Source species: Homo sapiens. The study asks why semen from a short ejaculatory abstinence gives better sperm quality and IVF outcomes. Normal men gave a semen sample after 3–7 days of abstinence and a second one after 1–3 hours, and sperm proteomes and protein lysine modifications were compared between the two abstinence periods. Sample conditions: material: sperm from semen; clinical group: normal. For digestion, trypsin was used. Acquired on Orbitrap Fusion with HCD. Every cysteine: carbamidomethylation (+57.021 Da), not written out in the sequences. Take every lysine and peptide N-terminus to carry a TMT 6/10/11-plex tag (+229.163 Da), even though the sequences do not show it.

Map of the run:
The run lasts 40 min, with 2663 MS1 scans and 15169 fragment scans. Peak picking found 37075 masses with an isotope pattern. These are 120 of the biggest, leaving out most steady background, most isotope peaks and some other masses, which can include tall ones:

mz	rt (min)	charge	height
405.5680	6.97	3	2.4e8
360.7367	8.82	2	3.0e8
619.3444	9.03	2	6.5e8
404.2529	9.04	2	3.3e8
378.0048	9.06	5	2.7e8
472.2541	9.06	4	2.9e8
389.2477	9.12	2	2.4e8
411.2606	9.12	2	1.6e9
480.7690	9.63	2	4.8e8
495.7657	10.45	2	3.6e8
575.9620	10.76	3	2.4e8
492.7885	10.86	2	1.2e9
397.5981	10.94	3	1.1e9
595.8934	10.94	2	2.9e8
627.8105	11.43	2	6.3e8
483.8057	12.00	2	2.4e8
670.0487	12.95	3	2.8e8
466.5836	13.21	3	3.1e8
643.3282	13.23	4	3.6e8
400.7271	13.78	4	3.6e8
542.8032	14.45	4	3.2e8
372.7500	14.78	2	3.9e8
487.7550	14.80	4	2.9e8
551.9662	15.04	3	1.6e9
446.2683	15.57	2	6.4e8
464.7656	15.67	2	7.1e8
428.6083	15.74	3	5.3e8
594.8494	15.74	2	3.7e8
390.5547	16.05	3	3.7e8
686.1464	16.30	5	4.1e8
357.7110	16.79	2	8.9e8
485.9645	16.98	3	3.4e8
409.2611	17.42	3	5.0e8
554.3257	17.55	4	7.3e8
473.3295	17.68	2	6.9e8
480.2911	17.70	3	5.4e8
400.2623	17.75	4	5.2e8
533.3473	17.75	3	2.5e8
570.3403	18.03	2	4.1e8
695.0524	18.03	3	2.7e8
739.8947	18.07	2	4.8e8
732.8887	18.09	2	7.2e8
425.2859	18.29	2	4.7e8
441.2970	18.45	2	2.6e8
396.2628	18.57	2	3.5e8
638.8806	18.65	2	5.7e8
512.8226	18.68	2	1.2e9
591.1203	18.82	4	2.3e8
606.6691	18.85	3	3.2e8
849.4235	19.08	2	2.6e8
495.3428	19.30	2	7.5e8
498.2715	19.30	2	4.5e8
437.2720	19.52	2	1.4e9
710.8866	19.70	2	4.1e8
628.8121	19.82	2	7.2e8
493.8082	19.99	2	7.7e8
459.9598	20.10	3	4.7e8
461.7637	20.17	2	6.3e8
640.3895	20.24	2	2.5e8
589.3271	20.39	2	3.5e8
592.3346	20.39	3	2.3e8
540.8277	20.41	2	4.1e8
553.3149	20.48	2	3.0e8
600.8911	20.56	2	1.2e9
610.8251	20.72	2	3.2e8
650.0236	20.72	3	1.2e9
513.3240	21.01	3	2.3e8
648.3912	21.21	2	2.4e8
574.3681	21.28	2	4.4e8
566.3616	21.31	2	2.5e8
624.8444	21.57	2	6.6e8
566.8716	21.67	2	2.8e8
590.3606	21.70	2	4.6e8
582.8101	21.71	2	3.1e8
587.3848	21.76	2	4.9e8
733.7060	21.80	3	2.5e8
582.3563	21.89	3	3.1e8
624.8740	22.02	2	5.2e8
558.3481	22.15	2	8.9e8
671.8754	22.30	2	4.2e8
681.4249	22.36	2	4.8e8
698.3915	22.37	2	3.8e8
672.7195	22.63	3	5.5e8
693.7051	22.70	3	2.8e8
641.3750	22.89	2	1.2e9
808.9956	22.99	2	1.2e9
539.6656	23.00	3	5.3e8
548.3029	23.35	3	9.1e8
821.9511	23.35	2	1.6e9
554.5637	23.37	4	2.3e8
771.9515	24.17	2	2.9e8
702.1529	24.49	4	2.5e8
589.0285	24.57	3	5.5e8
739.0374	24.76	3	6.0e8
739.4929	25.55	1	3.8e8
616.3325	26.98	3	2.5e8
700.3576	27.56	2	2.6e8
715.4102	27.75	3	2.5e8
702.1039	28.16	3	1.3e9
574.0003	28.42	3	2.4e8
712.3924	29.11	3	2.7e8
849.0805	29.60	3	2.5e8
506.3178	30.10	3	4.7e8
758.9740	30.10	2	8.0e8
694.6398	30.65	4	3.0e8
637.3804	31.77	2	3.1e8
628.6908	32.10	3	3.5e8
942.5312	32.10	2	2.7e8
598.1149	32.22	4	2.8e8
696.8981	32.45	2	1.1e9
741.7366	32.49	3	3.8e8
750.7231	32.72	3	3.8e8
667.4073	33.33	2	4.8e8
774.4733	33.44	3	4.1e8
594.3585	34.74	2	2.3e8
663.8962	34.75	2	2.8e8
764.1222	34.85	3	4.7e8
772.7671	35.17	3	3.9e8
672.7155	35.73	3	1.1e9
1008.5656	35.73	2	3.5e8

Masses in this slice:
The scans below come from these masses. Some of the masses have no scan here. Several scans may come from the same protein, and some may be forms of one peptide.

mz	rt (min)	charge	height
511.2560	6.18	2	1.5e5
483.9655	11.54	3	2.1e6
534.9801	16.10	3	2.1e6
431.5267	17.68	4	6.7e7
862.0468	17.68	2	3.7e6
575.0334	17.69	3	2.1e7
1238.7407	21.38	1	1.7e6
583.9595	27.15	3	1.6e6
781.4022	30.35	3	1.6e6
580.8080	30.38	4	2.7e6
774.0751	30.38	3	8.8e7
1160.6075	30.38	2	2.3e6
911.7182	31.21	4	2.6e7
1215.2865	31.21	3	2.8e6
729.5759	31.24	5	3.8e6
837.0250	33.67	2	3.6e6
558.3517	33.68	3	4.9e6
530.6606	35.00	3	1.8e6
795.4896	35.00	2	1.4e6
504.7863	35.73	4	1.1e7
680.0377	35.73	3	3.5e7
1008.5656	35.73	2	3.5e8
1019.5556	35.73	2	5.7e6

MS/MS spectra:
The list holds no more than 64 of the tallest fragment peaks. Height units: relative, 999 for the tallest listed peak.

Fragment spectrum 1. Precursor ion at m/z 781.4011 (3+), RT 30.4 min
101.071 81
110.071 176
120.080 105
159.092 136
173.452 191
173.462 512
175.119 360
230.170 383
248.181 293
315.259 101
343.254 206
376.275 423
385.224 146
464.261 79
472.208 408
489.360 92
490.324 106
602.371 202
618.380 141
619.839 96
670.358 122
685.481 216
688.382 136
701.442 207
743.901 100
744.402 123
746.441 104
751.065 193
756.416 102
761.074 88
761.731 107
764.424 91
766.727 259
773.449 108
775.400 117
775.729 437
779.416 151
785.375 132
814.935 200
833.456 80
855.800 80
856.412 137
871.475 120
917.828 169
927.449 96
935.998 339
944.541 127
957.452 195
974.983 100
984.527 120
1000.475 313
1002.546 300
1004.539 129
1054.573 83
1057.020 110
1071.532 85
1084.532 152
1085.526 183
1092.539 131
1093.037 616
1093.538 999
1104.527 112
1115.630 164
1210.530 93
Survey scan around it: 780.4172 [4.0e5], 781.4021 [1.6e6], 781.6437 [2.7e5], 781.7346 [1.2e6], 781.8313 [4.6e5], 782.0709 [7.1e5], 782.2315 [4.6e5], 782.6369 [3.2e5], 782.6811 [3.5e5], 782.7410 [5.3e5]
Leading candidate: no confident match

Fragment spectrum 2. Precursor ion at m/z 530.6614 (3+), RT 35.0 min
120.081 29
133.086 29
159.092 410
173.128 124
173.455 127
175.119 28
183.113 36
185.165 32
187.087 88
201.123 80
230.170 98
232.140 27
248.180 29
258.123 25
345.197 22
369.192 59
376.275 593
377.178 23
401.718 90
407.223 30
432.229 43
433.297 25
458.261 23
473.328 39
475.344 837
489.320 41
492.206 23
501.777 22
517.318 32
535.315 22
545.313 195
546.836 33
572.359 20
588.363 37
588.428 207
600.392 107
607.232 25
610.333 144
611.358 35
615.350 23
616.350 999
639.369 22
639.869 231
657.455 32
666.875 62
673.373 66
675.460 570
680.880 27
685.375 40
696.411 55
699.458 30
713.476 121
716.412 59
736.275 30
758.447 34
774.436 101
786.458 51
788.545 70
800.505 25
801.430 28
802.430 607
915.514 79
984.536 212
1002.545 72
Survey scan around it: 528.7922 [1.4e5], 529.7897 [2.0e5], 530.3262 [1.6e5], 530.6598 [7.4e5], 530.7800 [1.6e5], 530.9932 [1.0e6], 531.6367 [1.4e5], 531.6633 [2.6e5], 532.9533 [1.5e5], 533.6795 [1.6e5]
Leading candidate: DSLAWLSLVK - high
Source protein: Deoxyribose-phosphate aldolase (DERA, Q9Y315)
Ions assigned: y1 (376.275) | y2 (475.344) | y3 (588.428) | y4 (675.460) | y5 (788.545) | b1 (345.197) | b2 (432.229) | b3 (545.313) | b4 (616.350) | b5 (802.430) | b6 (915.514) | b7 (1002.545) | y4-H2O (657.455) | b7-H2O (984.536) | a3 (517.318) | a5 (774.436) | internal SL-CO (173.128) | internal SL-H2O (183.113) | internal SL (201.123) | internal AW (258.123) | immonium W (159.092) | intact tag (230.170)

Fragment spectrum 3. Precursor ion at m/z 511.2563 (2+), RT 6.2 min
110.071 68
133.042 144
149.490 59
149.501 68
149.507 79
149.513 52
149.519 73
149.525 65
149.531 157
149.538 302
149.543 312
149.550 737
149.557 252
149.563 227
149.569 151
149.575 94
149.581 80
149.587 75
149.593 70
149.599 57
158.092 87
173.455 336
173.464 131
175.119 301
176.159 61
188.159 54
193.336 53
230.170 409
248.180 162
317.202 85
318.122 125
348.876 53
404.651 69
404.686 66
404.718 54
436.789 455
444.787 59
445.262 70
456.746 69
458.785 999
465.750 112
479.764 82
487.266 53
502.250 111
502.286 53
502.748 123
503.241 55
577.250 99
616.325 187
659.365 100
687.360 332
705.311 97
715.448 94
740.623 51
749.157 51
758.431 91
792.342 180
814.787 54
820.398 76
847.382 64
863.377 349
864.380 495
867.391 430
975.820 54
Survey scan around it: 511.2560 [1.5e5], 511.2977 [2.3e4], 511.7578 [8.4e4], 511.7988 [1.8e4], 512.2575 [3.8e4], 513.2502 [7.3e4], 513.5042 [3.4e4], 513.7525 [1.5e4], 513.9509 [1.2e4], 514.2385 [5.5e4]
Leading candidate: SQGGGACR - high
Source protein: Latent-transforming growth factor beta-binding protein 3 (LTBP3, Q9NS15)
Ions assigned: y1 (175.119) | y6 (577.250) | y7 (705.311) | b1 (317.202) | b2 (445.262) | b3 (502.286) | b5 (616.325) | b6 (687.360) | b7 (847.382) | y1-NH3 (158.092) | y2-NH3 (318.122) | a6 (659.365) | p-H2O^2+ (502.250) | p-NH3^2+ (502.748) | immonium C(cam) (133.042) | intact tag (230.170)

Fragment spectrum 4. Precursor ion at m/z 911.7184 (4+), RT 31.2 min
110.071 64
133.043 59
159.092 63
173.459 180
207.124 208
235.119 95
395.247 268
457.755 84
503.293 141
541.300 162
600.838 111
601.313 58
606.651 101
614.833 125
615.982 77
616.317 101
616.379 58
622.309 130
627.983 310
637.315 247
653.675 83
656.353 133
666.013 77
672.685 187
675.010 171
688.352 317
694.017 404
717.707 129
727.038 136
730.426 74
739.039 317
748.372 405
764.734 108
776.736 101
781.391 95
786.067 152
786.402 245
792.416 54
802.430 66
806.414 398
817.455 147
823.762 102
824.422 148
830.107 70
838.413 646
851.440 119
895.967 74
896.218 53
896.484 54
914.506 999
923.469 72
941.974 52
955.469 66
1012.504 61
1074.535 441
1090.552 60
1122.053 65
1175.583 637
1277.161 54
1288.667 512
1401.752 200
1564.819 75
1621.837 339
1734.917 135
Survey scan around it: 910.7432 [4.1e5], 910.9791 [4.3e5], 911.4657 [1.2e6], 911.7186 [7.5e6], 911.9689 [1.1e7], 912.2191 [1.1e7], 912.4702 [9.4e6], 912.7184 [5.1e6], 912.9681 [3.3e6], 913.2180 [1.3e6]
Leading candidate: SKDYEFM(ox)WNPHLGYILTCPSNLGTGLR - high
Source protein: Creatine kinase B-type (CKB, P12277)
Ions assigned: y5 (503.293) | y6 (616.379) | y7 (730.426) | y8 (817.455) | y9 (914.506) | y9^2+ (457.755) | y10 (1074.535) | y11 (1175.583) | y12 (1288.667) | y13 (1401.752) | y14 (1564.819) | y15 (1621.837) | y16 (1734.917) | b3^2+ (395.247) | b5^2+ (541.300) | b6^2+ (614.833) | b7^2+ (688.352) | b8^2+ (781.391) | b9^2+ (838.413) | b11^2+ (955.469) | b11^3+ (637.315) | b12^3+ (675.010) | b13^3+ (694.017) | b14^2+ (1122.053) | b14^3+ (748.372) | b15^3+ (786.067) | b16^3+ (823.762) | internal PH-CO (207.124) | internal PH (235.119) | immonium H (110.071) | immonium C(cam) (133.043) | immonium W (159.092) | b15^3+ isotope (786.402)

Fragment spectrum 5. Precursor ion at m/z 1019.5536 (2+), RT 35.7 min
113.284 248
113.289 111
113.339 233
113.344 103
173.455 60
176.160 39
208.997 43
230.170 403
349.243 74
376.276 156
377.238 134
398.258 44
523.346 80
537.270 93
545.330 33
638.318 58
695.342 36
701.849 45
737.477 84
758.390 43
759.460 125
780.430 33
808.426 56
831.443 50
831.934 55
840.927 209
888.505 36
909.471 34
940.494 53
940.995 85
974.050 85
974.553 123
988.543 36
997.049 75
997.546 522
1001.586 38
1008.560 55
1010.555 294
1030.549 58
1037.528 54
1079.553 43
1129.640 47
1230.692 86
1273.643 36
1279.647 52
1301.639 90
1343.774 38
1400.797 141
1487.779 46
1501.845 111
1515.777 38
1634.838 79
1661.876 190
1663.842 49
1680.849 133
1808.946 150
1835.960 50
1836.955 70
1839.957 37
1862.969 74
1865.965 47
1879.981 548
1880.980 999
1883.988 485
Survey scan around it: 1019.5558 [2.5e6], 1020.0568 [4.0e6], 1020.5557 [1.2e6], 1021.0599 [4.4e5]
Leading candidate: FCTGLTQIETLFK with a sodium ion in place of a proton (+21.982 Da) (unlocalised) - fairly high
Source protein: Creatine kinase B-type (CKB, P12277)
Ions assigned: y1 (376.276) | y2 (523.346) | y4 (737.477) | y5 (888.505) | y6 (1001.586) | y7 (1129.640) | y8 (1230.692) | y9 (1343.774) | y10 (1400.797) | y11 (1501.845) | y12 (1661.876) | y12^2+ (831.443) | b1 (377.238) | b2 (537.270) | b3 (638.318) | b4 (695.342) | b5 (808.426) | b6 (909.471) | b7 (1037.528) | b9 (1301.639) | b11 (1515.777) | a1 (349.243) | a5 (780.430) | a9 (1273.643) | a11 (1487.779) | p-H2O^2+ (1010.555) | intact tag (230.170)

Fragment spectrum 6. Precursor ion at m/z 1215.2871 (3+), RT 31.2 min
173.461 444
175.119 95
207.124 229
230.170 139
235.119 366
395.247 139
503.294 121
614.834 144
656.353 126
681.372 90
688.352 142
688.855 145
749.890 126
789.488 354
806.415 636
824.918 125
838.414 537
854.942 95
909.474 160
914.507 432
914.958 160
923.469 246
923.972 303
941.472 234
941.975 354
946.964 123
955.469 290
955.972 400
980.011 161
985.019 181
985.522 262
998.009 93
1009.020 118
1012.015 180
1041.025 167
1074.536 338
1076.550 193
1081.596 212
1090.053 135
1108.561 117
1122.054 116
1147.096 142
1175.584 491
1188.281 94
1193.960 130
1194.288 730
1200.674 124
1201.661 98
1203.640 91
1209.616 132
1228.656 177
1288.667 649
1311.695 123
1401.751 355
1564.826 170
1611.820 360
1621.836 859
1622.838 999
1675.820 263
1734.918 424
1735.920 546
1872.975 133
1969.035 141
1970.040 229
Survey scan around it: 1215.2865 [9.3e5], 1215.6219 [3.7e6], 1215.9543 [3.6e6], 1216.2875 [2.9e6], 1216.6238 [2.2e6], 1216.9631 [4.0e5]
Same neutral mass as scan 4, in a different charge state and at about the same time. The peaks in common include scan 4's y9, y10, y11, y12, y13, y14, y15 and y16.
Leading candidate: SKDYEFM(ox)WNPHLGYILTCPSNLGTGLR - high
Source protein: Creatine kinase B-type (CKB, P12277)
Ions assigned: y1 (175.119) | y5 (503.294) | y9 (914.507) | y10 (1074.536) | y11 (1175.584) | y12 (1288.667) | y13 (1401.751) | y14 (1564.826) | y15 (1621.836) | y16 (1734.918) | y18 (1969.035) | y18^2+ (985.019) | b3 (789.488) | b3^2+ (395.247) | b5 (1081.596) | b6 (1228.656) | b6^2+ (614.834) | b7^2+ (688.352) | b9 (1675.820) | b9^2+ (838.414) | b11^2+ (955.469) | b12^2+ (1012.015) | b14^2+ (1122.054) | b7-CH4SO (1311.695) | b9-CH4SO (1611.820) | b11-NH3^2+ (946.964) | a6 (1200.674) | p-CH4SO^3+ (1193.960) | p-NH3^3+ (1209.616) | internal PH-CO (207.124) | internal PH (235.119) | internal PHLGYI (681.372) | intact tag (230.170) | b7^2+ isotope (688.855) | b11^2+ isotope (955.972) | y18^2+ isotope (985.522) | y15 isotope (1622.838) | y16 isotope (1735.920) | y18 isotope (1970.040)

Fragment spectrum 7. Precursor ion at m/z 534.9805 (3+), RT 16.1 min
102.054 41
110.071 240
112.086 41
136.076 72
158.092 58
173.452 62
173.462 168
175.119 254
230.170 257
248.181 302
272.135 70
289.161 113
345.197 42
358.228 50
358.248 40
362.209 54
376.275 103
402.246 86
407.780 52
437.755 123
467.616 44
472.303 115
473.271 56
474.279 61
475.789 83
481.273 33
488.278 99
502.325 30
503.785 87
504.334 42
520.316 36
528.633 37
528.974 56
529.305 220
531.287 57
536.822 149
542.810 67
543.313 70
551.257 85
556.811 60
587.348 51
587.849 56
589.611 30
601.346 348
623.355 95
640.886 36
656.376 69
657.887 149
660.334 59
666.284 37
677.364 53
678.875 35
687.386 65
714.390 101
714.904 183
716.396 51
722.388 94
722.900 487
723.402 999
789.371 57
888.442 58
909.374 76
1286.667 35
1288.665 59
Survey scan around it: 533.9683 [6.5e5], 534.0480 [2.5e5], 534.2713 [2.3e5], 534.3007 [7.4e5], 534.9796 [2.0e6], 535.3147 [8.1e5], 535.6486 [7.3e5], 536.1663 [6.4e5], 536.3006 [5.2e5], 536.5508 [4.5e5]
Leading candidate: QKVEEELNR - high
Source protein: Desmoplakin (DSP, P15924)
Ions assigned: y1 (175.119) | y2 (289.161) | y3 (402.246) | y4 (531.287) | y5 (660.334) | y6 (789.371) | y7 (888.442) | y8^2+ (623.355) | b1 (358.228) | b2^2+ (358.248) | b3^2+ (407.780) | b4^2+ (472.303) | b5^2+ (536.822) | b6^2+ (601.346) | b7^2+ (657.887) | b8^2+ (714.904) | y1-NH3 (158.092) | y2-NH3 (272.135) | p-H2O^3+ (528.974) | p-NH3^3+ (529.305) | immonium E (102.054) | immonium R-NH3 (112.086) | intact tag (230.170)

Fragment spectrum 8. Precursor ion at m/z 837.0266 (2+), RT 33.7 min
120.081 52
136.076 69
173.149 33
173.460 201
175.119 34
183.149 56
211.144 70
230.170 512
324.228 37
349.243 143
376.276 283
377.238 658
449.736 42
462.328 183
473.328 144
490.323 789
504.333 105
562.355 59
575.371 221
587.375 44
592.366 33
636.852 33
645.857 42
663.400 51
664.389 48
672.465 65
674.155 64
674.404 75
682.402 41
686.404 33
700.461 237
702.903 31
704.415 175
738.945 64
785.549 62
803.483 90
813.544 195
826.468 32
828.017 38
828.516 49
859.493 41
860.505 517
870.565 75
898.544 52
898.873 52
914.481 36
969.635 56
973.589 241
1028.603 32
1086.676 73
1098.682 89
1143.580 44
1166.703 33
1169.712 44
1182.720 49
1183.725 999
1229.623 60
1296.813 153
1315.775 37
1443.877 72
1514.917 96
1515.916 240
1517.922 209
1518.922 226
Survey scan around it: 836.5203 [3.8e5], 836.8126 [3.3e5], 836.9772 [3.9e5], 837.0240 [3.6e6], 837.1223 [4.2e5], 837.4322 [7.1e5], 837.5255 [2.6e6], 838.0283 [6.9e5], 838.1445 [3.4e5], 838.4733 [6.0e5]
Leading candidate: FLPLIGVEAQK - high
Source protein: WD repeat-containing protein 64 (WDR64, B1ANS9)
Ions assigned: y1 (376.276) | y2 (504.333) | y3 (575.371) | y4 (704.415) | y5 (803.483) | y6 (860.505) | y7 (973.589) | y8 (1086.676) | y9 (1183.725) | y9^2+ (592.366) | y10 (1296.813) | b1 (377.238) | b2 (490.323) | b3 (587.375) | b4 (700.461) | b5 (813.544) | b6 (870.565) | b7 (969.635) | b8 (1098.682) | b9 (1169.712) | y4-H2O (686.404) | y9-NH3 (1166.703) | a1 (349.243) | a2 (462.328) | a4 (672.465) | a5 (785.549) | p-H2O^2+ (828.017) | p-NH3^2+ (828.516) | internal LP-CO (183.149) | internal LP (211.144) | internal LPL (324.228) | immonium F (120.081) | intact tag (230.170)

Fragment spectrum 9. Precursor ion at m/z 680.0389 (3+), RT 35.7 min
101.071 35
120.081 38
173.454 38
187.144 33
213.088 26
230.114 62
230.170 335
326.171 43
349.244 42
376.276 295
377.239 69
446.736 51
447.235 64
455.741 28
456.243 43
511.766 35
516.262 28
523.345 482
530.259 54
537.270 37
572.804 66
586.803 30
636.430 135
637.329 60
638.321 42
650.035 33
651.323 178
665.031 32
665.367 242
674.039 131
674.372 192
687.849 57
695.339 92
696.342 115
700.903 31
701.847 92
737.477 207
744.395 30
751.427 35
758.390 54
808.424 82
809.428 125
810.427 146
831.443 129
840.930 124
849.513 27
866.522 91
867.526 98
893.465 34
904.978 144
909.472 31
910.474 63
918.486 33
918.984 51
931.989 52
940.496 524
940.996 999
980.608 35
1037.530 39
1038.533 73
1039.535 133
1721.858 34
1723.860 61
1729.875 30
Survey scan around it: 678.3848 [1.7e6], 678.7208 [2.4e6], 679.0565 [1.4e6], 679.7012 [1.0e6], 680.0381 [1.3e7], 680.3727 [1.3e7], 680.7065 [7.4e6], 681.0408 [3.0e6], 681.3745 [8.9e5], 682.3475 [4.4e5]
Same neutral mass as scan 5, in a different charge state and at about the same time. Shared peaks include scan 5's b4, b5, b6, b7, y1, y2, y4 and y12^2+.
Leading candidate: FCTGLTQIETLFK and a sodium ion in place of a proton (+21.982 Da), position not fixed by the fragments - fairly high
Source protein: Creatine kinase B-type (CKB, P12277)
Ions assigned: y1 (376.276) | y2 (523.345) | y3 (636.430) | y4 (737.477) | y10^2+ (700.903) | y11^2+ (751.427) | y12^2+ (831.443) | b1 (377.239) | b2 (537.270) | b3 (638.321) | b4 (695.339) | b5 (808.424) | b6 (909.472) | b7 (1037.530) | a1 (349.244) | p-H2O^3+ (674.039) | p-NH3^3+ (674.372) | immonium Q (101.071) | immonium F (120.081) | intact tag (230.170)

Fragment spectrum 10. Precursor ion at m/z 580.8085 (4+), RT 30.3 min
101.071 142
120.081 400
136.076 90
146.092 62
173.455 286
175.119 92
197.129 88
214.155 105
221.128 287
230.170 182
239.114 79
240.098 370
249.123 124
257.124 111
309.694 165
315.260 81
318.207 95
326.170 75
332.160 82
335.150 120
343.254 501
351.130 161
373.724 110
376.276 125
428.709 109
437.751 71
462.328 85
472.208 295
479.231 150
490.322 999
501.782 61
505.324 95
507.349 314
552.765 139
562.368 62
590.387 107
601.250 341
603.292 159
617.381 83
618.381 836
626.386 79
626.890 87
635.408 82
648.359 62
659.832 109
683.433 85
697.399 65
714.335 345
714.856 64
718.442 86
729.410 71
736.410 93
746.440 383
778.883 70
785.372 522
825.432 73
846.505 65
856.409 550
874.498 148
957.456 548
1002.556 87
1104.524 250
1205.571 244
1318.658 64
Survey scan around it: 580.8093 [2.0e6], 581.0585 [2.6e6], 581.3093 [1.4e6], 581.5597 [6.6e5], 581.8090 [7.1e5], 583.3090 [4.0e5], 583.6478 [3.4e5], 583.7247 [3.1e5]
Leading candidate: LFQQQQLTFTAALEHCR - high
Source protein: Sperm acrosome-associated protein 9 (SPACA9, Q96E40)
Ions assigned: y1 (175.119) | y2 (335.150) | y3 (472.208) | y4 (601.250) | y5 (714.335) | y6 (785.372) | y7 (856.409) | y7^2+ (428.709) | y8 (957.456) | y8^2+ (479.231) | y9 (1104.524) | y9^2+ (552.765) | y10 (1205.571) | y10^2+ (603.292) | y11 (1318.658) | y11^2+ (659.832) | b1 (343.254) | b2 (490.322) | b3 (618.381) | b4 (746.440) | b5 (874.498) | b6 (1002.556) | y12-H2O^2+ (714.856) | y13-H2O^2+ (778.883) | b4-NH3 (729.410) | a1 (315.260) | a2 (462.328) | a3 (590.387) | a4 (718.442) | a5 (846.505) | internal TF-CO (221.128) | internal TF (249.123) | internal QQ (257.124) | immonium Q (101.071) | immonium F (120.081) | intact tag (230.170)

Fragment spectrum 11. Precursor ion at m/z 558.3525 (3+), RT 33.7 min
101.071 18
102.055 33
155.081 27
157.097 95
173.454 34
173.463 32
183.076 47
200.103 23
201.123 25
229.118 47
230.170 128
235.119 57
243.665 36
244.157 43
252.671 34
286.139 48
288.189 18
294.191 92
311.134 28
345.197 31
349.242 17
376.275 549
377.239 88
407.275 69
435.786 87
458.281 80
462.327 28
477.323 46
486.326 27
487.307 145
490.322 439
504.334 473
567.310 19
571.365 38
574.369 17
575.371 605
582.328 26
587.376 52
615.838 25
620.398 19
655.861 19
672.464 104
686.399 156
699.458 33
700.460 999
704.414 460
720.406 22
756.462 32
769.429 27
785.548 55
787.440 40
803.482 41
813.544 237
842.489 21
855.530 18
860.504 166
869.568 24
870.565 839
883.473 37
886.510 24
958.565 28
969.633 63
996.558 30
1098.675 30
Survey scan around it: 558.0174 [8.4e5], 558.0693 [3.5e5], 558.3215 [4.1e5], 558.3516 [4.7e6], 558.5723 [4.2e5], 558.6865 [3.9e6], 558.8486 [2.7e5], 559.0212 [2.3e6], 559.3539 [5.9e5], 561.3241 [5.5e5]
The same neutral mass as scan 8, at another charge and at about the same time. Shared peaks include scan 8's b7, b8, y1, y2, y3, y4, y5 and y6.
Leading candidate: FLPLIGVEAQK - high
Source protein: WD repeat-containing protein 64 (WDR64, B1ANS9)
Ions assigned: y1 (376.275) | y2 (504.334) | y2^2+ (252.671) | y3 (575.371) | y3^2+ (288.189) | y4 (704.414) | y5 (803.482) | y6 (860.504) | b1 (377.239) | b2 (490.322) | b3 (587.376) | b4 (700.460) | b5 (813.544) | b6 (870.565) | b7 (969.633) | b8 (1098.675) | y2-H2O (486.326) | y2-NH3^2+ (244.157) | y4-H2O (686.399) | y6-H2O (842.489) | a1 (349.242) | a2 (462.327) | a4 (672.464) | a5 (785.548) | internal GV (157.097) | internal AQ (200.103) | internal VE-CO (201.123) | internal VE (229.118) | internal GVE (286.139) | immonium Q (101.071) | immonium E (102.055) | intact tag (230.170)

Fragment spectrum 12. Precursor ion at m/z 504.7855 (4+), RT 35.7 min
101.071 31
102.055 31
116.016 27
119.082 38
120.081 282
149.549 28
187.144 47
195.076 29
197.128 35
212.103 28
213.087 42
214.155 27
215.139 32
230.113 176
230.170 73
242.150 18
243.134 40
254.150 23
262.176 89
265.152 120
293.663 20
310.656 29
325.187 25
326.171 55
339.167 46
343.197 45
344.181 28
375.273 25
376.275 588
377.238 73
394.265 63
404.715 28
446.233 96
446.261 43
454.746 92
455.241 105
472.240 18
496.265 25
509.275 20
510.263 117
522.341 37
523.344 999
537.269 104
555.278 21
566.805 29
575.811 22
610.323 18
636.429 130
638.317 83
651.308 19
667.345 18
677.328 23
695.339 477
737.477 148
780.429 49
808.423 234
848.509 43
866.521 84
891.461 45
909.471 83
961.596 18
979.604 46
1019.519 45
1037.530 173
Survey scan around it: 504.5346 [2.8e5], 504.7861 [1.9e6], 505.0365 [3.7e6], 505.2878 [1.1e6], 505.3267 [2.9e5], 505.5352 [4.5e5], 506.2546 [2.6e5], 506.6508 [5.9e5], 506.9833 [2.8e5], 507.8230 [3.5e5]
Compared with scan 5, the neutral mass is about 21.98 Da lighter. Recurring here: scan 5's b3, b4, b5, b6, b7, y1, y2 and y4. Shifted by that mass: that scan's y5 to 866.521, y6 to 979.604.
Leading candidate: FCTGLTQIETLFK - high
Source protein: Creatine kinase B-type (CKB, P12277)
Ions assigned: y1 (376.275) | y2 (523.344) | y2^2+ (262.176) | y3 (636.429) | y4 (737.477) | y5 (866.521) | y6 (979.604) | b1 (377.238) | b2 (537.269) | b3 (638.317) | b4 (695.339) | b5 (808.423) | b6 (909.471) | b7 (1037.530) | y5-H2O (848.509) | y6-H2O (961.596) | b4-H2O (677.328) | b6-H2O (891.461) | b7-H2O (1019.519) | a2 (509.275) | a3 (610.323) | a4 (667.345) | a5 (780.429) | internal LT-CO (187.144) | internal LT-H2O (197.128) | internal TQ-H2O (212.103) | internal QI-CO (214.155) | internal LT (215.139) | internal TQ (230.113) | internal QI (242.150) | internal IE (243.134) | internal LTQ-H2O (325.187) | internal IET-H2O (326.171) | internal LTQ (343.197) | internal IET (344.181) | internal TQIE (472.240) | immonium Q (101.071) | immonium E (102.055) | immonium F (120.081) | intact tag (230.170)

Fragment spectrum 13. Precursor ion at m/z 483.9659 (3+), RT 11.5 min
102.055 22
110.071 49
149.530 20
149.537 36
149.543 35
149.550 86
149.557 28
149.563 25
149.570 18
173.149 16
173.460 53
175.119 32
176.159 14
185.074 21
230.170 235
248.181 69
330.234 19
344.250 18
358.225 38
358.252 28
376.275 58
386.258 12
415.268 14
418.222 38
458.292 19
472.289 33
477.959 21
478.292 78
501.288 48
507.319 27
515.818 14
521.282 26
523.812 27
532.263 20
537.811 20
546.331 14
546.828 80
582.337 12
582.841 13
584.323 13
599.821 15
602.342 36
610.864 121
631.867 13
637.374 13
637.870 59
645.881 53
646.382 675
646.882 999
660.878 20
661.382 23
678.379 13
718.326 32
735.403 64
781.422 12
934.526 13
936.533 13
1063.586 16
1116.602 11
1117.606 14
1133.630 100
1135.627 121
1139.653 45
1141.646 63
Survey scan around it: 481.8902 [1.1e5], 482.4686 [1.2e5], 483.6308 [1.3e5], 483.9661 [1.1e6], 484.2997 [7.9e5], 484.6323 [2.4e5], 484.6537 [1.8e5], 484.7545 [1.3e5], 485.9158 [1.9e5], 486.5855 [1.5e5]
Leading candidate: QKGGNMK - fairly high
Source protein: Creatine kinase B-type (CKB, P12277)
Ions assigned: y1 (376.275) | y2 (507.319) | y4 (678.379) | y5 (735.403) | y6^2+ (546.828) | b1 (358.225) | b2^2+ (358.252) | b4^2+ (415.268) | b5^2+ (472.289) | b6^2+ (537.811) | a1 (330.234) | p-H2O^3+ (477.959) | p-NH3^3+ (478.292) | intact tag (230.170)

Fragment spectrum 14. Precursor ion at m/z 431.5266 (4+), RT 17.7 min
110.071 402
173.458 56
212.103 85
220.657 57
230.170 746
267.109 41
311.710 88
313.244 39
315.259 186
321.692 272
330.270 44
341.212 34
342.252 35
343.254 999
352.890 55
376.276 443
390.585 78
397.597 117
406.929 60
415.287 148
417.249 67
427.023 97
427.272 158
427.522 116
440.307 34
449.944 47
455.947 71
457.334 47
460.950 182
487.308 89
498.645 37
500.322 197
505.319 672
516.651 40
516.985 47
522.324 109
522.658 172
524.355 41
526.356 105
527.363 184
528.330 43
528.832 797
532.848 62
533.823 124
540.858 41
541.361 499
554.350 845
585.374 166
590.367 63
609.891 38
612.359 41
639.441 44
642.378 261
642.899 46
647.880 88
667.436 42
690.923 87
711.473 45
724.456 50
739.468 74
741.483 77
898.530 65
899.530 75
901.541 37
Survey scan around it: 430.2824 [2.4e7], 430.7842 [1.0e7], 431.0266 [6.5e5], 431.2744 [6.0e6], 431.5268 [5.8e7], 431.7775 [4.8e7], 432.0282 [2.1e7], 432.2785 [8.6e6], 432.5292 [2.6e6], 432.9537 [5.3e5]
Leading candidate: LPNLGKHEK - high
Source protein: Creatine kinase B-type (CKB, P12277)
Ions assigned: y1 (376.276) | y2 (505.319) | y3 (642.378) | y3^2+ (321.692) | y4^2+ (500.322) | y5^2+ (528.832) | y5^3+ (352.890) | y6^2+ (585.374) | y6^3+ (390.585) | y8^2+ (690.923) | y8^3+ (460.950) | b1 (343.254) | b2 (440.307) | b3 (554.350) | b4 (667.436) | b5 (724.456) | b6^2+ (541.361) | b7^2+ (609.891) | b7^3+ (406.929) | b8^3+ (449.944) | y2-H2O (487.308) | b6-NH3^2+ (532.848) | a1 (315.259) | a3 (526.356) | a4 (639.441) | p-H2O^4+ (427.023) | p-NH3^4+ (427.272) | internal PN (212.103) | internal HE (267.109) | internal GK (415.287) | internal PNLGK (739.468) | immonium H (110.071) | intact tag (230.170) | p-NH3^4+ isotope (427.522)

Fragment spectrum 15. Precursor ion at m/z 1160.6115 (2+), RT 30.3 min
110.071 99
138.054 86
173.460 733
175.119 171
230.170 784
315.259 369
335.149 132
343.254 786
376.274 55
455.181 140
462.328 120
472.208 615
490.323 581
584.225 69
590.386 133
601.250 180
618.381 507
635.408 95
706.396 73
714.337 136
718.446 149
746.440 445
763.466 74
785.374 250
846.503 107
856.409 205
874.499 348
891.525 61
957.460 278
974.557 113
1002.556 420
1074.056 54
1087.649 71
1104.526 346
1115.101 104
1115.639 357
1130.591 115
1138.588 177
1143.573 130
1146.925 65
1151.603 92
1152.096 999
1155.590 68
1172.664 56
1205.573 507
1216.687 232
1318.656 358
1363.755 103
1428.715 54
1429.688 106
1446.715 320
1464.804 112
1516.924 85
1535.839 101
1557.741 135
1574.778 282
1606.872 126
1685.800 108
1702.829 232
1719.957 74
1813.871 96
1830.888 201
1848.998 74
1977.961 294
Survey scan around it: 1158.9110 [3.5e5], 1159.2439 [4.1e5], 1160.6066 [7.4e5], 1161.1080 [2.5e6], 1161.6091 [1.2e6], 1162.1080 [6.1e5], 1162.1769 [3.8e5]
Same neutral mass as scan 10, at another charge and at about the same time. The peaks in common include that scan's y4, y5, y6, y7, y8, y9, y10 and y11.
Leading candidate: LFQQQQLTFTAALEHCR - high
Source protein: Sperm acrosome-associated protein 9 (SPACA9, Q96E40)
Ions assigned: y1 (175.119) | y2 (335.149) | y3 (472.208) | y4 (601.250) | y5 (714.337) | y6 (785.374) | y7 (856.409) | y8 (957.460) | y9 (1104.526) | y10 (1205.573) | y11 (1318.656) | y12 (1446.715) | y13 (1574.778) | y14 (1702.829) | y15 (1830.888) | y16 (1977.961) | b1 (343.254) | b2 (490.323) | b3 (618.381) | b4 (746.440) | b5 (874.499) | b6 (1002.556) | b7 (1115.639) | b8 (1216.687) | b9 (1363.755) | b10 (1464.804) | b11 (1535.839) | b12 (1606.872) | b13 (1719.957) | b14 (1848.998) | y3-NH3 (455.181) | y4-NH3 (584.225) | y12-H2O (1428.715) | y12-NH3 (1429.688) | y13-NH3 (1557.741) | y14-NH3 (1685.800) | y15-NH3 (1813.871) | a1 (315.259) | a2 (462.328) | a3 (590.386) | a4 (718.446) | a5 (846.503) | a6 (974.557) | a7 (1087.649) | p-H2O^2+ (1151.603) | p-NH3^2+ (1152.096) | immonium H (110.071) | intact tag (230.170)

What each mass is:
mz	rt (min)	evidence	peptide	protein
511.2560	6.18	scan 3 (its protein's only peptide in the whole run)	SQGGGACR	LTBP3 (rests on one peptide)
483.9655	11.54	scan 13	QKGGNMK	CKB
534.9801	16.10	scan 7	QKVEEELNR	DSP
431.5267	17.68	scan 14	LPNLGKHEK	CKB
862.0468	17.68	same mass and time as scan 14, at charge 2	LPNLGKHEK	CKB
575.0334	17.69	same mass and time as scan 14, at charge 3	LPNLGKHEK	CKB
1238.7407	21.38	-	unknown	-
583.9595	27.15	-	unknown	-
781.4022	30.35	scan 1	unknown	-
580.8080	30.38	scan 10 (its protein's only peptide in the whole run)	LFQQQQLTFTAALEHCR	SPACA9 (rests on one peptide)
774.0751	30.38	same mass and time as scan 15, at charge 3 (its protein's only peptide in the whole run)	LFQQQQLTFTAALEHCR	SPACA9 (rests on one peptide)
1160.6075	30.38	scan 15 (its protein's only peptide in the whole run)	LFQQQQLTFTAALEHCR	SPACA9 (rests on one peptide)
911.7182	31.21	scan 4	SKDYEFM(ox)WNPHLGYILTCPSNLGTGLR	CKB
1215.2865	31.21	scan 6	SKDYEFM(ox)WNPHLGYILTCPSNLGTGLR	CKB
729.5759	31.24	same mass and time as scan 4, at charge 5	SKDYEFM(ox)WNPHLGYILTCPSNLGTGLR	CKB
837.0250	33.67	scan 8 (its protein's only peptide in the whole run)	FLPLIGVEAQK	WDR64 (rests on one peptide)
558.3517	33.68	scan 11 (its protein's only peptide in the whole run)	FLPLIGVEAQK	WDR64 (rests on one peptide)
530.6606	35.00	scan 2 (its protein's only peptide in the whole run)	DSLAWLSLVK	DERA (rests on one peptide)
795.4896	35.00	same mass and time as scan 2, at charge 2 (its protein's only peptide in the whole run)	DSLAWLSLVK	DERA (rests on one peptide)
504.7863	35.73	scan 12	FCTGLTQIETLFK	CKB
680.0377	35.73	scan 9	FCTGLTQIETLFK and a sodium ion in place of a proton (+21.982 Da), position not fixed by the fragments	CKB
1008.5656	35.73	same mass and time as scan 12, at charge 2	FCTGLTQIETLFK	CKB
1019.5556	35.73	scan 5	FCTGLTQIETLFK with a sodium ion in place of a proton (+21.982 Da); the site is not settled	CKB

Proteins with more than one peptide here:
- Scans 4, 5, 6, 9, 12, 13 and 14: 4 peptides of Creatine kinase B-type (CKB, P12277). These scans cover residues 241-247, 253-292 and 299-307 of its 381 residues.